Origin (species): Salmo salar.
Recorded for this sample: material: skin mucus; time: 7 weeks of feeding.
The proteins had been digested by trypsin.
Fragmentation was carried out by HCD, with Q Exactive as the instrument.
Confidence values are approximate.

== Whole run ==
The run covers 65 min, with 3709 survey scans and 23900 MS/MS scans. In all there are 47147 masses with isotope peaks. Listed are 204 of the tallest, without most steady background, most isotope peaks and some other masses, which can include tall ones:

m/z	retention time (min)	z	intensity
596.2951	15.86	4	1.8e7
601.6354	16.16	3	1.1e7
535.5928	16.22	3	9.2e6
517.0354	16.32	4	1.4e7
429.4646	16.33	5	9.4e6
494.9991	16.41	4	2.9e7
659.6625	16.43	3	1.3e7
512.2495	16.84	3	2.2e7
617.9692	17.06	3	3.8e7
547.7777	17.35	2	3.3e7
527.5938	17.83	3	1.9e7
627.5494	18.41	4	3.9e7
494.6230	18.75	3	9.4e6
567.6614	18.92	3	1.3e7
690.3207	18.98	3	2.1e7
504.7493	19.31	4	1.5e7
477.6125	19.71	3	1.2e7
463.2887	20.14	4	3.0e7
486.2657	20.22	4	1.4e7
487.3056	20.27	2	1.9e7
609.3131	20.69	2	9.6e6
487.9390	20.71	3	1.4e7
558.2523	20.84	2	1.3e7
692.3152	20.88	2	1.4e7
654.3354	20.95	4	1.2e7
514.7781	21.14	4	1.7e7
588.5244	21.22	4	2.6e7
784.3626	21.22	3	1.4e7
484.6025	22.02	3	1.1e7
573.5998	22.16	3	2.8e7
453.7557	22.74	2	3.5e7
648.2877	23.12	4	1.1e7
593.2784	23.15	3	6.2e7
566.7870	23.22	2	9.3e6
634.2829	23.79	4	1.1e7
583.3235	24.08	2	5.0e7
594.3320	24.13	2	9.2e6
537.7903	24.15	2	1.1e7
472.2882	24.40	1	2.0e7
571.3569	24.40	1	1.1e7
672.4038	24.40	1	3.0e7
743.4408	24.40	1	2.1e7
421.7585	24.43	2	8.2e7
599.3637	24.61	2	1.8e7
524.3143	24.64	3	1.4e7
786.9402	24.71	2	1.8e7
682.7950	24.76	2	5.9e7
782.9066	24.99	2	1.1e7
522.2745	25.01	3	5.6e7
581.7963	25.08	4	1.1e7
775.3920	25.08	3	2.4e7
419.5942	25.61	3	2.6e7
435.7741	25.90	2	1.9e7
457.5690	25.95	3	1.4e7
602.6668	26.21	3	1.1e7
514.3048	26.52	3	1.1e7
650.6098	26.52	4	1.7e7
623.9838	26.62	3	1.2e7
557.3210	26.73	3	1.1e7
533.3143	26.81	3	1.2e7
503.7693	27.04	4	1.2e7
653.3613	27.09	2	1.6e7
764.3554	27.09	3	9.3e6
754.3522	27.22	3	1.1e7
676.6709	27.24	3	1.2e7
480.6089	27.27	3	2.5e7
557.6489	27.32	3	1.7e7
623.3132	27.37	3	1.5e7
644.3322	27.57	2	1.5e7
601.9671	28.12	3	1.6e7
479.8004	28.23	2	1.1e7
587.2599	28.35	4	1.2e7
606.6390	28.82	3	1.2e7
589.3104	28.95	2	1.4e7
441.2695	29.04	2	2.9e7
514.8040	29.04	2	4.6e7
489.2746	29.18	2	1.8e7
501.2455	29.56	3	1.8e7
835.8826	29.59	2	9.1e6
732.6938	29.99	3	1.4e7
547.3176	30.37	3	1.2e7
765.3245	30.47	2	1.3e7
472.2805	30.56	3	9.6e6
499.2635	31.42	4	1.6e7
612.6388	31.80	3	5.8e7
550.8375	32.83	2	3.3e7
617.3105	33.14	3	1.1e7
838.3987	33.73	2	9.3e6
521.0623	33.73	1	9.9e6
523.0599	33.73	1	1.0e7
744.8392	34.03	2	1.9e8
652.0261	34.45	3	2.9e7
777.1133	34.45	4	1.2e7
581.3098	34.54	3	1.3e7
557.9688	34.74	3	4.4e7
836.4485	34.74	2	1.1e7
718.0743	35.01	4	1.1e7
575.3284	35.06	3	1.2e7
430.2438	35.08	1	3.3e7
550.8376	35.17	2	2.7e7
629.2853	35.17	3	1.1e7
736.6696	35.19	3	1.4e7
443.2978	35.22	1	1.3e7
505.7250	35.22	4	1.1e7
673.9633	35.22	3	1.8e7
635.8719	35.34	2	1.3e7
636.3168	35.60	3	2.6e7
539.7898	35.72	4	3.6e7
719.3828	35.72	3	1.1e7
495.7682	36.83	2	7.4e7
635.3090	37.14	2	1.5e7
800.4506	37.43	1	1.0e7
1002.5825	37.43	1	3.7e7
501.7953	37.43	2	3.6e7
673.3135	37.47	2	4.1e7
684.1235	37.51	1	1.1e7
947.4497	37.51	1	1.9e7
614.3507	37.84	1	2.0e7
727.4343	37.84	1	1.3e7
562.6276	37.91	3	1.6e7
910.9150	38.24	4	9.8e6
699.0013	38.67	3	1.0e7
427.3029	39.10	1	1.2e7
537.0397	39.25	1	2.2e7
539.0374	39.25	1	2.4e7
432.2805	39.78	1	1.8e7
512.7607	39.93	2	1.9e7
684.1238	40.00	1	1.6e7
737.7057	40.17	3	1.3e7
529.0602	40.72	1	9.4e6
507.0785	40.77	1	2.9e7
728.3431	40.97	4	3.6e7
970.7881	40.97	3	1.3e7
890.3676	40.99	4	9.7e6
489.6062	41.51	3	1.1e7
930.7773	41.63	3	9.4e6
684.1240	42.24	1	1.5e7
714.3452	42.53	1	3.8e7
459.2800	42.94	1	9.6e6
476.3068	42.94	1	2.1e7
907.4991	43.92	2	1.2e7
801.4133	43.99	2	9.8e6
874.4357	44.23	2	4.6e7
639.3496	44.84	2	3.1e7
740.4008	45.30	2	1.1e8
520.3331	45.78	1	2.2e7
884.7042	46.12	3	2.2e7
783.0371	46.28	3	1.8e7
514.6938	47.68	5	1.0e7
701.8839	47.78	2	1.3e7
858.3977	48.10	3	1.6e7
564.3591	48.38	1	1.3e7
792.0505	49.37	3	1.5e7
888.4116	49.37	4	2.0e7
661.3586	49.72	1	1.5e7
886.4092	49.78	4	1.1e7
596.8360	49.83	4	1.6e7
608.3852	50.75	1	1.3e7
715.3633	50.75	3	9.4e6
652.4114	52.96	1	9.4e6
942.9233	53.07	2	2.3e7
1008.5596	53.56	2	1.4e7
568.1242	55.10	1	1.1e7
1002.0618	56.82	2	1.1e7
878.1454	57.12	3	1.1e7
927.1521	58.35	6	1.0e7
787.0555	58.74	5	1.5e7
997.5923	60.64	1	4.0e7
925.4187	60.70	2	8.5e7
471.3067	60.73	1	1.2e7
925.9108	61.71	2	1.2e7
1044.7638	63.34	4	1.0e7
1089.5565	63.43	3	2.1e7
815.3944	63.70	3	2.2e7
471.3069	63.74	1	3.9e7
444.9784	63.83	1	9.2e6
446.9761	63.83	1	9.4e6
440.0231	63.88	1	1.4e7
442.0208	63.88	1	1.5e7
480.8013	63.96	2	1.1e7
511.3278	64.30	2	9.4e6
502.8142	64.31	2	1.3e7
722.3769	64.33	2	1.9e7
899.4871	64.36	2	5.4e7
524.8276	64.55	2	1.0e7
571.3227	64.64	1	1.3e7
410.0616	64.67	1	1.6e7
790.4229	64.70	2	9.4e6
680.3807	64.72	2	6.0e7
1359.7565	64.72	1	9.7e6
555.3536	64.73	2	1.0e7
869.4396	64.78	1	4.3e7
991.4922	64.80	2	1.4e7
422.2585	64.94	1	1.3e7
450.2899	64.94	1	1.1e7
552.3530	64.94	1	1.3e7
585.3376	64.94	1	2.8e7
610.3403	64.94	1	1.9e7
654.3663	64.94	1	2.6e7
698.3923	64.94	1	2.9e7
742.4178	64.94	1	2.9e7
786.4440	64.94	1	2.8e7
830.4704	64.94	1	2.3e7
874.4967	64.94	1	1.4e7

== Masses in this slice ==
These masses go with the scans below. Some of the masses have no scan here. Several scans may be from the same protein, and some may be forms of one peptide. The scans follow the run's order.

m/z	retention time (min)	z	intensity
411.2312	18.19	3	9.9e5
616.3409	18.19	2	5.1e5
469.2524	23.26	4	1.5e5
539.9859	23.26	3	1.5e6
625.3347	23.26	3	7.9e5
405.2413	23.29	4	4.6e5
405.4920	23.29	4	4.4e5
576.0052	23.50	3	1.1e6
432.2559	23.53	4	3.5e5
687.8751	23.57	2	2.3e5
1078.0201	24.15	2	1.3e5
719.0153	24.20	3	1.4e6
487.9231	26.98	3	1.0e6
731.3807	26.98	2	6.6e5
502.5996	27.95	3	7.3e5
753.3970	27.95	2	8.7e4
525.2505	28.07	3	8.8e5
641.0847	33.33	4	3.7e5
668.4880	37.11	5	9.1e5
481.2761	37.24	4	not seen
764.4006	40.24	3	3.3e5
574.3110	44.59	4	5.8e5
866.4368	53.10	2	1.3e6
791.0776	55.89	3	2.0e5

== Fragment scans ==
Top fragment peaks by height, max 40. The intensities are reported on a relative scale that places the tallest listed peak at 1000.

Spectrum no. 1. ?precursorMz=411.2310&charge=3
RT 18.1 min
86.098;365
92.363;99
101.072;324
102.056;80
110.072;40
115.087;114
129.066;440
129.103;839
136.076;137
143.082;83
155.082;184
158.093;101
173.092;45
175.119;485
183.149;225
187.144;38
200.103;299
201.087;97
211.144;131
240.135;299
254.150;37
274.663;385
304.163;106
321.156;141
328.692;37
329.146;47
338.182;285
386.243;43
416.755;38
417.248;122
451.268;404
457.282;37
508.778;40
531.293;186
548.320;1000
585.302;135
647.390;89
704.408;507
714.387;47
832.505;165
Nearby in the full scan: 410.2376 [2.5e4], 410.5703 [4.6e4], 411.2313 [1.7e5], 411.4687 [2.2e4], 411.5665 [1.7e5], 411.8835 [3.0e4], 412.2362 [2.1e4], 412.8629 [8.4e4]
Sequence: AGAAEKGVPLYR
Certainty: almost certain
From: phosphopyruvate hydratase (ENOA, B5X1B5)
Fragment annotation: 86.098 L/I immonium; 101.072 a2; 102.056 E immonium; 115.087 int. AA-CO; 129.066 b2; 136.076 Y immonium; 143.082 int. AA; 158.093 y1-NH3; 173.092 int. AE-CO; 175.119 y1; 183.149 int. PL-CO; 200.103 b3; 201.087 int. AE; 211.144 int. PL; 254.150 int. GVP; 274.663 y4++; 321.156 y2-NH3; 329.146 int. GAAE; 338.182 y2; 416.755 y7++; 451.268 y3; 531.293 y4-NH3; 548.320 y4; 585.302 b7; 647.390 y5; 704.408 y6; 832.505 y7

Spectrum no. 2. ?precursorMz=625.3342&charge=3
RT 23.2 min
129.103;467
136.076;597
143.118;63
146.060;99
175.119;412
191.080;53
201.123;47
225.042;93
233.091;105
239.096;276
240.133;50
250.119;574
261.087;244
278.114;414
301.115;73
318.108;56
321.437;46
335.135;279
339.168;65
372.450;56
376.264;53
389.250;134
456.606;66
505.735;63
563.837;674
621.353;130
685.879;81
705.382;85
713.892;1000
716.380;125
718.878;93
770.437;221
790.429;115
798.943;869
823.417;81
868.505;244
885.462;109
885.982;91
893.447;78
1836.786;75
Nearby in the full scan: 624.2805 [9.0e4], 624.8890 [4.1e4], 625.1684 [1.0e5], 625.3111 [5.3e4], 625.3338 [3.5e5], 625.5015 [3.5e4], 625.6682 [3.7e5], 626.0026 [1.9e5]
Sequence: NYGIGQDIQPKRDLTR
Certainty: highly likely
From: 60S ribosomal protein L7a (rl7a, B5DGW5)
Fragment annotation: 136.076 Y immonium; 175.119 y1; 250.119 a2; 261.087 b2-NH3; 278.114 b2; 301.115 int. GQD; 318.108 b3-NH3; 335.135 b3; 389.250 y3; 563.837 y9++; 621.353 y10++; 705.382 y12-NH3++; 713.892 y12++; 770.437 y13++; 790.429 y14-NH3++; 798.943 y14++; 868.505 y7-NH3

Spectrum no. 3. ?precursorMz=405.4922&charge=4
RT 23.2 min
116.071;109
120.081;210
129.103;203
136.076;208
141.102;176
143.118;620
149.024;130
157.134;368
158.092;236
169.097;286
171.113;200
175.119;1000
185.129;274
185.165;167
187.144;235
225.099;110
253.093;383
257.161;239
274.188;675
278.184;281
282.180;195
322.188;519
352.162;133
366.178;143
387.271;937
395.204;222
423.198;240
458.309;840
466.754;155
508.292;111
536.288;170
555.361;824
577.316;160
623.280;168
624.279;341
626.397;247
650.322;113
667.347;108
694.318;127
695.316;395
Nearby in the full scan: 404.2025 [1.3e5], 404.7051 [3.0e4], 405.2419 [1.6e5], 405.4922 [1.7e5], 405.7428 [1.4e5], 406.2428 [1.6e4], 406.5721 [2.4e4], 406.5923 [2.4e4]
Sequence: AVDHINKTIAPALVR selected as M+1
Certainty: almost certain
From: phosphopyruvate hydratase (ENOA, B5X1B5)
Fragment annotation: 141.102 int. AP-CO; 143.118 a2; 157.134 int. IA-CO; 158.092 y1-NH3; 169.097 int. AP; 171.113 b2; 175.119 y1; 185.129 int. IA; 225.099 int. DH-CO; 253.093 int. DH; 257.161 y2-NH3; 274.188 y2; 278.184 y5++; 282.180 int. IAP; 352.162 int. VDH; 366.178 int. DHI; 387.271 y3; 395.204 a4; 423.198 b4; 458.309 y4; 555.361 y5; 626.397 y6; 650.322 b6

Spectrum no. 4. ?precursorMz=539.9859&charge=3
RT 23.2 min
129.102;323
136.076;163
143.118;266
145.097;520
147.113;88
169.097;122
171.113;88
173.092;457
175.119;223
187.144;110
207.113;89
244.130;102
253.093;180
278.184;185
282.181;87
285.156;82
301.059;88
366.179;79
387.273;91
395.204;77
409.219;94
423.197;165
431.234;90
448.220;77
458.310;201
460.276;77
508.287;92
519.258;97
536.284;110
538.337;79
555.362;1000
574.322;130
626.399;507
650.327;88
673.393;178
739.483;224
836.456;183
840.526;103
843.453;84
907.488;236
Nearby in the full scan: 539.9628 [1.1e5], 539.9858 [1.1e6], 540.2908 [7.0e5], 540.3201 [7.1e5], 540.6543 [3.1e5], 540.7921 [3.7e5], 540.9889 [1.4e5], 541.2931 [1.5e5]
Sequence: AVDHINKTIAPALVR
Certainty: almost certain
From: phosphopyruvate hydratase (ENOA, B5X1B5)
Fragment annotation: 143.118 a2; 169.097 int. AP; 171.113 b2; 175.119 y1; 253.093 int. DH; 278.184 y5++; 282.181 int. IAP; 366.179 int. DHI; 387.273 y3; 395.204 a4; 423.197 b4; 431.234 b8-H2O++; 458.310 y4; 508.287 a5; 536.284 b5; 538.337 y5-NH3; 555.362 y5; 626.399 y6; 650.327 b6; 739.483 y7; 840.526 y8

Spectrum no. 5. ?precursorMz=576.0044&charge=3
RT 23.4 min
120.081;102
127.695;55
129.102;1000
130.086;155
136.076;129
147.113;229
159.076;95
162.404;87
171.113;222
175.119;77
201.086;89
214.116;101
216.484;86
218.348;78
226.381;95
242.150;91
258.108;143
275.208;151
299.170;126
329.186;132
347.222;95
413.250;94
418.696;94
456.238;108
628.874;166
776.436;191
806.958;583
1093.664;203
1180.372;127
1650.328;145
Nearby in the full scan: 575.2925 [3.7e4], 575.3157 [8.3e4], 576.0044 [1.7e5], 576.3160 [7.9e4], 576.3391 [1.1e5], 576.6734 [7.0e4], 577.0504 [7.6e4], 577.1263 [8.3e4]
Sequence: IGAEVYHNLKNVIKK
Certainty: almost certain
From: phosphopyruvate hydratase (ENOA, B5X1B5)
Fragment annotation: 129.102 y1-H2O; 130.086 y1-NH3; 136.076 Y immonium; 147.113 y1; 171.113 b2; 242.150 b3; 258.108 int. GAE; 275.208 y2; 628.874 y10++; 806.958 y14++; 1093.664 y9

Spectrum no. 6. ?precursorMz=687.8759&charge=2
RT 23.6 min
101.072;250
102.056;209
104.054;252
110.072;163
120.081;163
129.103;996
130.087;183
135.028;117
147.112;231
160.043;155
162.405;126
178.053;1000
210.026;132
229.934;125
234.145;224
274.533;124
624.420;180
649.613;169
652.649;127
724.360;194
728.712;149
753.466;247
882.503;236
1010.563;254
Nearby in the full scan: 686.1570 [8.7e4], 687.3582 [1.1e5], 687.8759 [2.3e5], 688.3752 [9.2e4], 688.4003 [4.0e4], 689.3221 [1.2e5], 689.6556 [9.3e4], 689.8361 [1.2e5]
Sequence: RIIQLEEQMSK
Certainty: almost certain
From: Coronin (coro1c, A0A1S3NML5)
Fragment annotation: 101.072 Q immonium; 102.056 E immonium; 104.054 M immonium; 129.103 y1-H2O; 130.087 y1-NH3; 147.112 y1; 234.145 y2; 624.420 b5; 753.466 b6; 882.503 b7; 1010.563 b8

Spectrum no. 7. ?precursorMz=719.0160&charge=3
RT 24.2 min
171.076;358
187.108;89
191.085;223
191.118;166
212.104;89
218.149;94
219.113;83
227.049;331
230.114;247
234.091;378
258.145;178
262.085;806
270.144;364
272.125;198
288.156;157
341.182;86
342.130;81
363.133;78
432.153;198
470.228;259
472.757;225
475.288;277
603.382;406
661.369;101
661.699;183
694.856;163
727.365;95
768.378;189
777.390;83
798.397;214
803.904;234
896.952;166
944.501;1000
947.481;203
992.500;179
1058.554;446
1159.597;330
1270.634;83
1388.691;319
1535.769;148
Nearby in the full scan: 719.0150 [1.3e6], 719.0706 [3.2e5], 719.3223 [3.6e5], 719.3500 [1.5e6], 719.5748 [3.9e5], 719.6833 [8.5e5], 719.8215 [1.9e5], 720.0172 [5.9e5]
Sequence: TC(cam)TSVAFTQTNPEDKGSLAK
Certainty: almost certain
From: 60S ribosomal protein L7a (rl7a, B5DGW5)
Fragment annotation: 187.108 int. SV; 191.118 int. AF-CO; 212.104 int. NP; 218.149 y2; 219.113 int. AF; 230.114 int. TQ; 234.091 a2; 258.145 int. SVA; 262.085 b2; 270.144 int. TSV-H2O; 288.156 int. TSV; 342.130 int. PED; 363.133 b3; 432.153 b4-H2O; 472.757 y9++; 475.288 y5; 603.382 y6; 694.856 y13++; 768.378 y14++; 803.904 y15++; 896.952 y17++; 944.501 y9; 947.481 y18++; 1058.554 y10; 1159.597 y11; 1270.634 y12-NH3; 1388.691 y13; 1535.769 y14

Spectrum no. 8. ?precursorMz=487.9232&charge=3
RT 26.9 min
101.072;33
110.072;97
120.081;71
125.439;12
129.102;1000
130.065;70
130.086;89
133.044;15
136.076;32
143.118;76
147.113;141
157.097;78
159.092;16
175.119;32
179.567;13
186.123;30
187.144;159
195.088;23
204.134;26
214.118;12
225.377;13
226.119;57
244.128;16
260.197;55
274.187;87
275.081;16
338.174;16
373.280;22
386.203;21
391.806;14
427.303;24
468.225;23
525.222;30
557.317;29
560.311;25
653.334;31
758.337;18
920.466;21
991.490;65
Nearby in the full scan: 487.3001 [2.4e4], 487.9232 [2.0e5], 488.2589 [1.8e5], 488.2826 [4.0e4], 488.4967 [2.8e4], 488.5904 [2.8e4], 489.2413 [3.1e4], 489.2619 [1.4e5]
Sequence: GVADKAC(cam)NC(cam)LLLK
Certainty: almost certain
From: phosphopyruvate hydratase (ENOA, B5X1B5)
Fragment annotation: 129.102 a2; 130.086 y1-NH3; 133.044 C(cam) immonium; 147.113 y1; 157.097 b2; 187.144 y3++; 244.128 int. DK; 260.197 y2; 275.081 int. C(cam)N; 373.280 y3; 386.203 int. ADKA; 560.311 y9++; 653.334 y11++; 920.466 y7; 991.490 y8

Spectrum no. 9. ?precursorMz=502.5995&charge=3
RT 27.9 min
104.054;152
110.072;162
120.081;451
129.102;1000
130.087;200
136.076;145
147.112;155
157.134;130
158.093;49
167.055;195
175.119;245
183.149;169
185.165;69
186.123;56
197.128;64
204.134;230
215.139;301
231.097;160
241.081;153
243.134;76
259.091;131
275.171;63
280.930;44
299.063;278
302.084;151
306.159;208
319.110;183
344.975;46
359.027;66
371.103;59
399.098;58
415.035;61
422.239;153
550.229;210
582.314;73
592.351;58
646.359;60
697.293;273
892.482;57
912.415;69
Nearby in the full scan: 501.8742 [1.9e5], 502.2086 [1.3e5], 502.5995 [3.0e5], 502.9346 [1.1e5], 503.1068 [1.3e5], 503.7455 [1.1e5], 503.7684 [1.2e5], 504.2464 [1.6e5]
Sequence: IEEELGDKAVFAGK
Certainty: almost certain
From: phosphopyruvate hydratase (ENOA, B5X1B5)
Fragment annotation: 120.081 F immonium; 129.102 y1-H2O; 130.087 y1-NH3; 147.112 y1; 186.123 y2-H2O; 204.134 y2; 215.139 a2; 243.134 b2; 275.171 y3; 422.239 y4; 592.351 y6; 892.482 y9

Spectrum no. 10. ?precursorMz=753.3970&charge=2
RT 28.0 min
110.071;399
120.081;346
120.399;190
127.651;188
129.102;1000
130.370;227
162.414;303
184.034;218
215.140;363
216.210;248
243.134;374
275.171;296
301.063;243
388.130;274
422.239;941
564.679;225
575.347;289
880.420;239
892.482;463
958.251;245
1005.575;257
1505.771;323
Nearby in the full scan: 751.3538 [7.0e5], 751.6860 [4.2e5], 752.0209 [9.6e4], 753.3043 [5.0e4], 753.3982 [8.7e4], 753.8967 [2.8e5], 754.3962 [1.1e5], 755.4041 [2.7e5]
Same neutral mass as scan 9, at another charge and at about the same time. Shared peaks include that scan's b2, y3, y4 and y9.
Sequence: IEEELGDKAVFAGK
Certainty: highly likely
From: phosphopyruvate hydratase (ENOA, B5X1B5)
Fragment annotation: 120.081 F immonium; 129.102 y1-H2O; 215.140 a2; 243.134 b2; 275.171 y3; 422.239 y4; 892.482 y9; 1005.575 y10

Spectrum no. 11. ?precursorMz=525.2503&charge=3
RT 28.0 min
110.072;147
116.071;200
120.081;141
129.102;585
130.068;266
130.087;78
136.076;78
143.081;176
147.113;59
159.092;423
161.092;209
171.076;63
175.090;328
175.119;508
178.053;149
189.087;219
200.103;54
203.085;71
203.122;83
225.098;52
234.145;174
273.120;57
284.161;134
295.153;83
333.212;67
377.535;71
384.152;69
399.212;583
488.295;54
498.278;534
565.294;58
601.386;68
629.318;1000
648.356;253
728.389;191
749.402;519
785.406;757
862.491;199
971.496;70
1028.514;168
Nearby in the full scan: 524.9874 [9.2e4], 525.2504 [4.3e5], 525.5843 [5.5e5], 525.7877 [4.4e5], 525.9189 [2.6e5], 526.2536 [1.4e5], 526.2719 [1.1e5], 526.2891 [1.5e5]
Sequence: MAQTNGWGVMVSHR
Certainty: almost certain
From: phosphopyruvate hydratase (ENOA, B5X1B5)
Fragment annotation: 110.072 H immonium; 159.092 W immonium; 175.090 a2; 175.119 y1; 200.103 int. AQ; 203.085 b2; 225.098 int. SH; 273.120 int. TNG; 295.153 y2-NH3; 399.212 y3; 498.278 y4; 629.318 y5; 728.389 y6; 785.406 y7; 971.496 y8; 1028.514 y9

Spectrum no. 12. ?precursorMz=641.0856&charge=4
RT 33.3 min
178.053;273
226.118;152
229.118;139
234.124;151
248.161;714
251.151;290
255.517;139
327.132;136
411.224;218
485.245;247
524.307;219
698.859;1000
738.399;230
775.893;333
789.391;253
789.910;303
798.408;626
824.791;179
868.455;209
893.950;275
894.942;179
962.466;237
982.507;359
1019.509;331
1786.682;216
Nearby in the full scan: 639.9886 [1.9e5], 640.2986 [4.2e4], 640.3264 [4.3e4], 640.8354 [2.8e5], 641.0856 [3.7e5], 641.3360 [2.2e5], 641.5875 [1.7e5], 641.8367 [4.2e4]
Sequence: IHAREIFDSRGNPTVEVDLYTK selected as M+1
Certainty: highly likely
From: phosphopyruvate hydratase (ENOA, B5X1B5)
Fragment annotation: 229.118 int. VE; 248.161 y2; 251.151 b2; 411.224 y3; 524.307 y4; 698.859 b12++; 738.399 y6; 789.391 b14-NH3++; 789.910 y14++; 982.507 b8

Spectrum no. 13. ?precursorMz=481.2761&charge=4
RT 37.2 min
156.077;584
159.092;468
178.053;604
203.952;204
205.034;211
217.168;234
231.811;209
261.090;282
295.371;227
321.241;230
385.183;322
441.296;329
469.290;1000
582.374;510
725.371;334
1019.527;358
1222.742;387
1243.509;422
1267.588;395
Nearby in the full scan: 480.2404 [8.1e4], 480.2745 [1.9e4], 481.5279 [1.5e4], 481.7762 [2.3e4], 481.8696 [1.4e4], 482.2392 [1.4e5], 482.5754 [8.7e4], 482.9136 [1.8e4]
Sequence: unidentified

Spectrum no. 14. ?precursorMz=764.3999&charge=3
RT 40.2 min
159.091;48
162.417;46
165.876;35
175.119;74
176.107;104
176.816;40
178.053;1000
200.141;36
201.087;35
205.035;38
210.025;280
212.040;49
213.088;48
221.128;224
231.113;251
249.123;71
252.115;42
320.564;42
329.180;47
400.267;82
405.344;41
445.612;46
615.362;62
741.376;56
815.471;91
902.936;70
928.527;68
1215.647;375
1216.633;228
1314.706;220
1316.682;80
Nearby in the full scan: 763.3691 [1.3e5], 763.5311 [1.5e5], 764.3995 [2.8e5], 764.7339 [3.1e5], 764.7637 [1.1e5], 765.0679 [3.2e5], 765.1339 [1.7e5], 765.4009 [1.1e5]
Sequence: FTAETSIQVVGDDLTVTNPKR
Certainty: highly likely
From: phosphopyruvate hydratase (ENOA, B5X1B5)
Fragment annotation: 175.119 y1; 221.128 a2; 231.113 b2-H2O; 249.123 b2; 400.267 y3; 615.362 y5; 815.471 y7; 1215.647 y11; 1314.706 y12

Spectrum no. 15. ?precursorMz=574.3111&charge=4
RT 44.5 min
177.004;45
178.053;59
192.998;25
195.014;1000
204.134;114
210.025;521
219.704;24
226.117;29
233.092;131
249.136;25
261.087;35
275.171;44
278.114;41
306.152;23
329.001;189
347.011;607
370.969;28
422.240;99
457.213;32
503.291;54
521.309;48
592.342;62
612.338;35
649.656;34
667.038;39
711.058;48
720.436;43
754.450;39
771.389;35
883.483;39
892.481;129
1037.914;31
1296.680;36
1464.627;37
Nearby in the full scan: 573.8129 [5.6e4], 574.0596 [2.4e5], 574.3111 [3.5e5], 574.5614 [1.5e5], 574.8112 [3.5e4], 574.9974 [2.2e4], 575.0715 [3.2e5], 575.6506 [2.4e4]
Sequence: YNQLLRIEEELGDKAVFAGK selected as M+1
Certainty: about even
Also possible: YNQILRIEEELGDKAVFAGK selected as M+1, less likely
The I/L forms fit the peaks equally well.
From: phosphopyruvate hydratase (ENOA, B5X1B5)
Fragment annotation, taking the likeliest candidate: 204.134 y2; 261.087 b2-NH3; 275.171 y3; 278.114 b2; 422.240 y4; 503.291 y10++; 521.309 y5; 592.342 y6; 720.436 y7; 892.481 y9

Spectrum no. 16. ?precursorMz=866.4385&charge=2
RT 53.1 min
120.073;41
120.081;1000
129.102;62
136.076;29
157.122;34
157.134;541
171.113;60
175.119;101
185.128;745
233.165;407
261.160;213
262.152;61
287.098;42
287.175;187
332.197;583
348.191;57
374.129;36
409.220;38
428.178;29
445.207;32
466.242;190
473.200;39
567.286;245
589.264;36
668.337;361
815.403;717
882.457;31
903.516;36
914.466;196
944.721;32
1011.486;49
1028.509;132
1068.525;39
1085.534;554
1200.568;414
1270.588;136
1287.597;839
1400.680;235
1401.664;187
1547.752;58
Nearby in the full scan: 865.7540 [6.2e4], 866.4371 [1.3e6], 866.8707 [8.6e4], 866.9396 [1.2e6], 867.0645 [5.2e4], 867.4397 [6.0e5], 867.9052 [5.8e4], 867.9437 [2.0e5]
Sequence: AIFLSDGNVFTTGFSR
Certainty: almost certain
From: Coronin (coro1c, A0A1S3NML5)
Fragment annotation: 120.081 F immonium; 157.134 a2; 175.119 y1; 185.128 b2; 233.165 int. IF-CO; 261.160 int. IF; 262.152 y2; 287.098 int. DGN; 332.197 b3; 348.191 int. FLS; 374.129 int. SDGN; 409.220 y3; 466.242 y4; 567.286 y5; 668.337 y6; 815.403 y7; 914.466 y8; 1011.486 y9-NH3; 1028.509 y9; 1085.534 y10; 1200.568 y11; 1287.597 y12; 1400.680 y13; 1547.752 y14

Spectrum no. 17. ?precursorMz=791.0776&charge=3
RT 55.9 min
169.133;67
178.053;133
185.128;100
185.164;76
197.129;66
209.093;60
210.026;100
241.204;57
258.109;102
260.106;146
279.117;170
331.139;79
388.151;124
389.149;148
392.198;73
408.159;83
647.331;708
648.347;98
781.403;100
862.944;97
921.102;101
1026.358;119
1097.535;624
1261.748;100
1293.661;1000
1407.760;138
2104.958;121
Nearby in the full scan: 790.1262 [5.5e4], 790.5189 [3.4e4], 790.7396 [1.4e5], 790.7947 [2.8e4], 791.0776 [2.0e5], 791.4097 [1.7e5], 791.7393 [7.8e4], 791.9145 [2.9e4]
Sequence: LAMQEFMILPVGASTFKEAMR selected as M+1
Certainty: about even
From: a variant or close relative of phosphopyruvate hydratase (ENOA, B5X1B5), if the peptide is right
Fragment annotation: 169.133 int. PV-CO; 185.128 b2; 197.129 int. PV; 258.109 int. QE; 260.106 int. MQ; 279.117 int. FM; 389.149 int. MQE; 392.198 int. FMI; 408.159 int. EFM; 647.331 y12++; 781.403 y6; 1097.535 y10; 1293.661 y12

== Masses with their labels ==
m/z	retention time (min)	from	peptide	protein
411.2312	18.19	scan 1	AGAAEKGVPLYR	ENOA
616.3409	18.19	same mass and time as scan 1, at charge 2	AGAAEKGVPLYR	ENOA
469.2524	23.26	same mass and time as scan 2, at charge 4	NYGIGQDIQPKRDLTR	rl7a
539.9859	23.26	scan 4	AVDHINKTIAPALVR	ENOA
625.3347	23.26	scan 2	NYGIGQDIQPKRDLTR	rl7a
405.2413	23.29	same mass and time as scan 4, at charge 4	AVDHINKTIAPALVR	ENOA
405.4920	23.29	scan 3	AVDHINKTIAPALVR selected as M+1	ENOA
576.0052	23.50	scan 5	IGAEVYHNLKNVIKK	ENOA
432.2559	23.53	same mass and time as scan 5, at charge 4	IGAEVYHNLKNVIKK	ENOA
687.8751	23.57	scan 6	RIIQLEEQMSK	coro1c
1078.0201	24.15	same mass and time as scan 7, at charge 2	TC(cam)TSVAFTQTNPEDKGSLAK	rl7a
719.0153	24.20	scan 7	TC(cam)TSVAFTQTNPEDKGSLAK	rl7a
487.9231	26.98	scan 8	GVADKAC(cam)NC(cam)LLLK	ENOA
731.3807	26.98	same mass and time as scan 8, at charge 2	GVADKAC(cam)NC(cam)LLLK	ENOA
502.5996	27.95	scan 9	IEEELGDKAVFAGK	ENOA
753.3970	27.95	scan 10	IEEELGDKAVFAGK	ENOA
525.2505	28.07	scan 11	MAQTNGWGVMVSHR	ENOA
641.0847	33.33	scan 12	IHAREIFDSRGNPTVEVDLYTK selected as M+1	ENOA
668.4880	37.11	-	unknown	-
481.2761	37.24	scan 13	unknown	-
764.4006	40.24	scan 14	FTAETSIQVVGDDLTVTNPKR	ENOA
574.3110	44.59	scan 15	YNQLLRIEEELGDKAVFAGK selected as M+1 (I or L uncertain)	ENOA
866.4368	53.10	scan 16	AIFLSDGNVFTTGFSR	coro1c
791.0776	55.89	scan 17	LAMQEFMILPVGASTFKEAMR selected as M+1 (uncertain)	a variant or close relative of ENOA, if the peptide is right

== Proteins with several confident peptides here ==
- Scans 1, 3, 4, 5, 8, 9, 10, 11, 12, 14 and 15: 9 peptides of phosphopyruvate hydratase (ENOA, B5X1B5). These scans cover residues 6-27, 65-79, 121-132, 184-198, 307-327, 331-343, 359-372 and 407-426 of its 432 residues. Scan 17 may belong here too.
- Scans 2 and 7: 2 peptides of 60S ribosomal protein L7a (rl7a, B5DGW5). These scans cover residues 38-53 and 198-217 of its 266 residues.
- Scans 6 and 16: 2 peptides of Coronin (coro1c, A0A1S3NML5). These scans cover residues 225-240 and 461-471 of its 474 residues.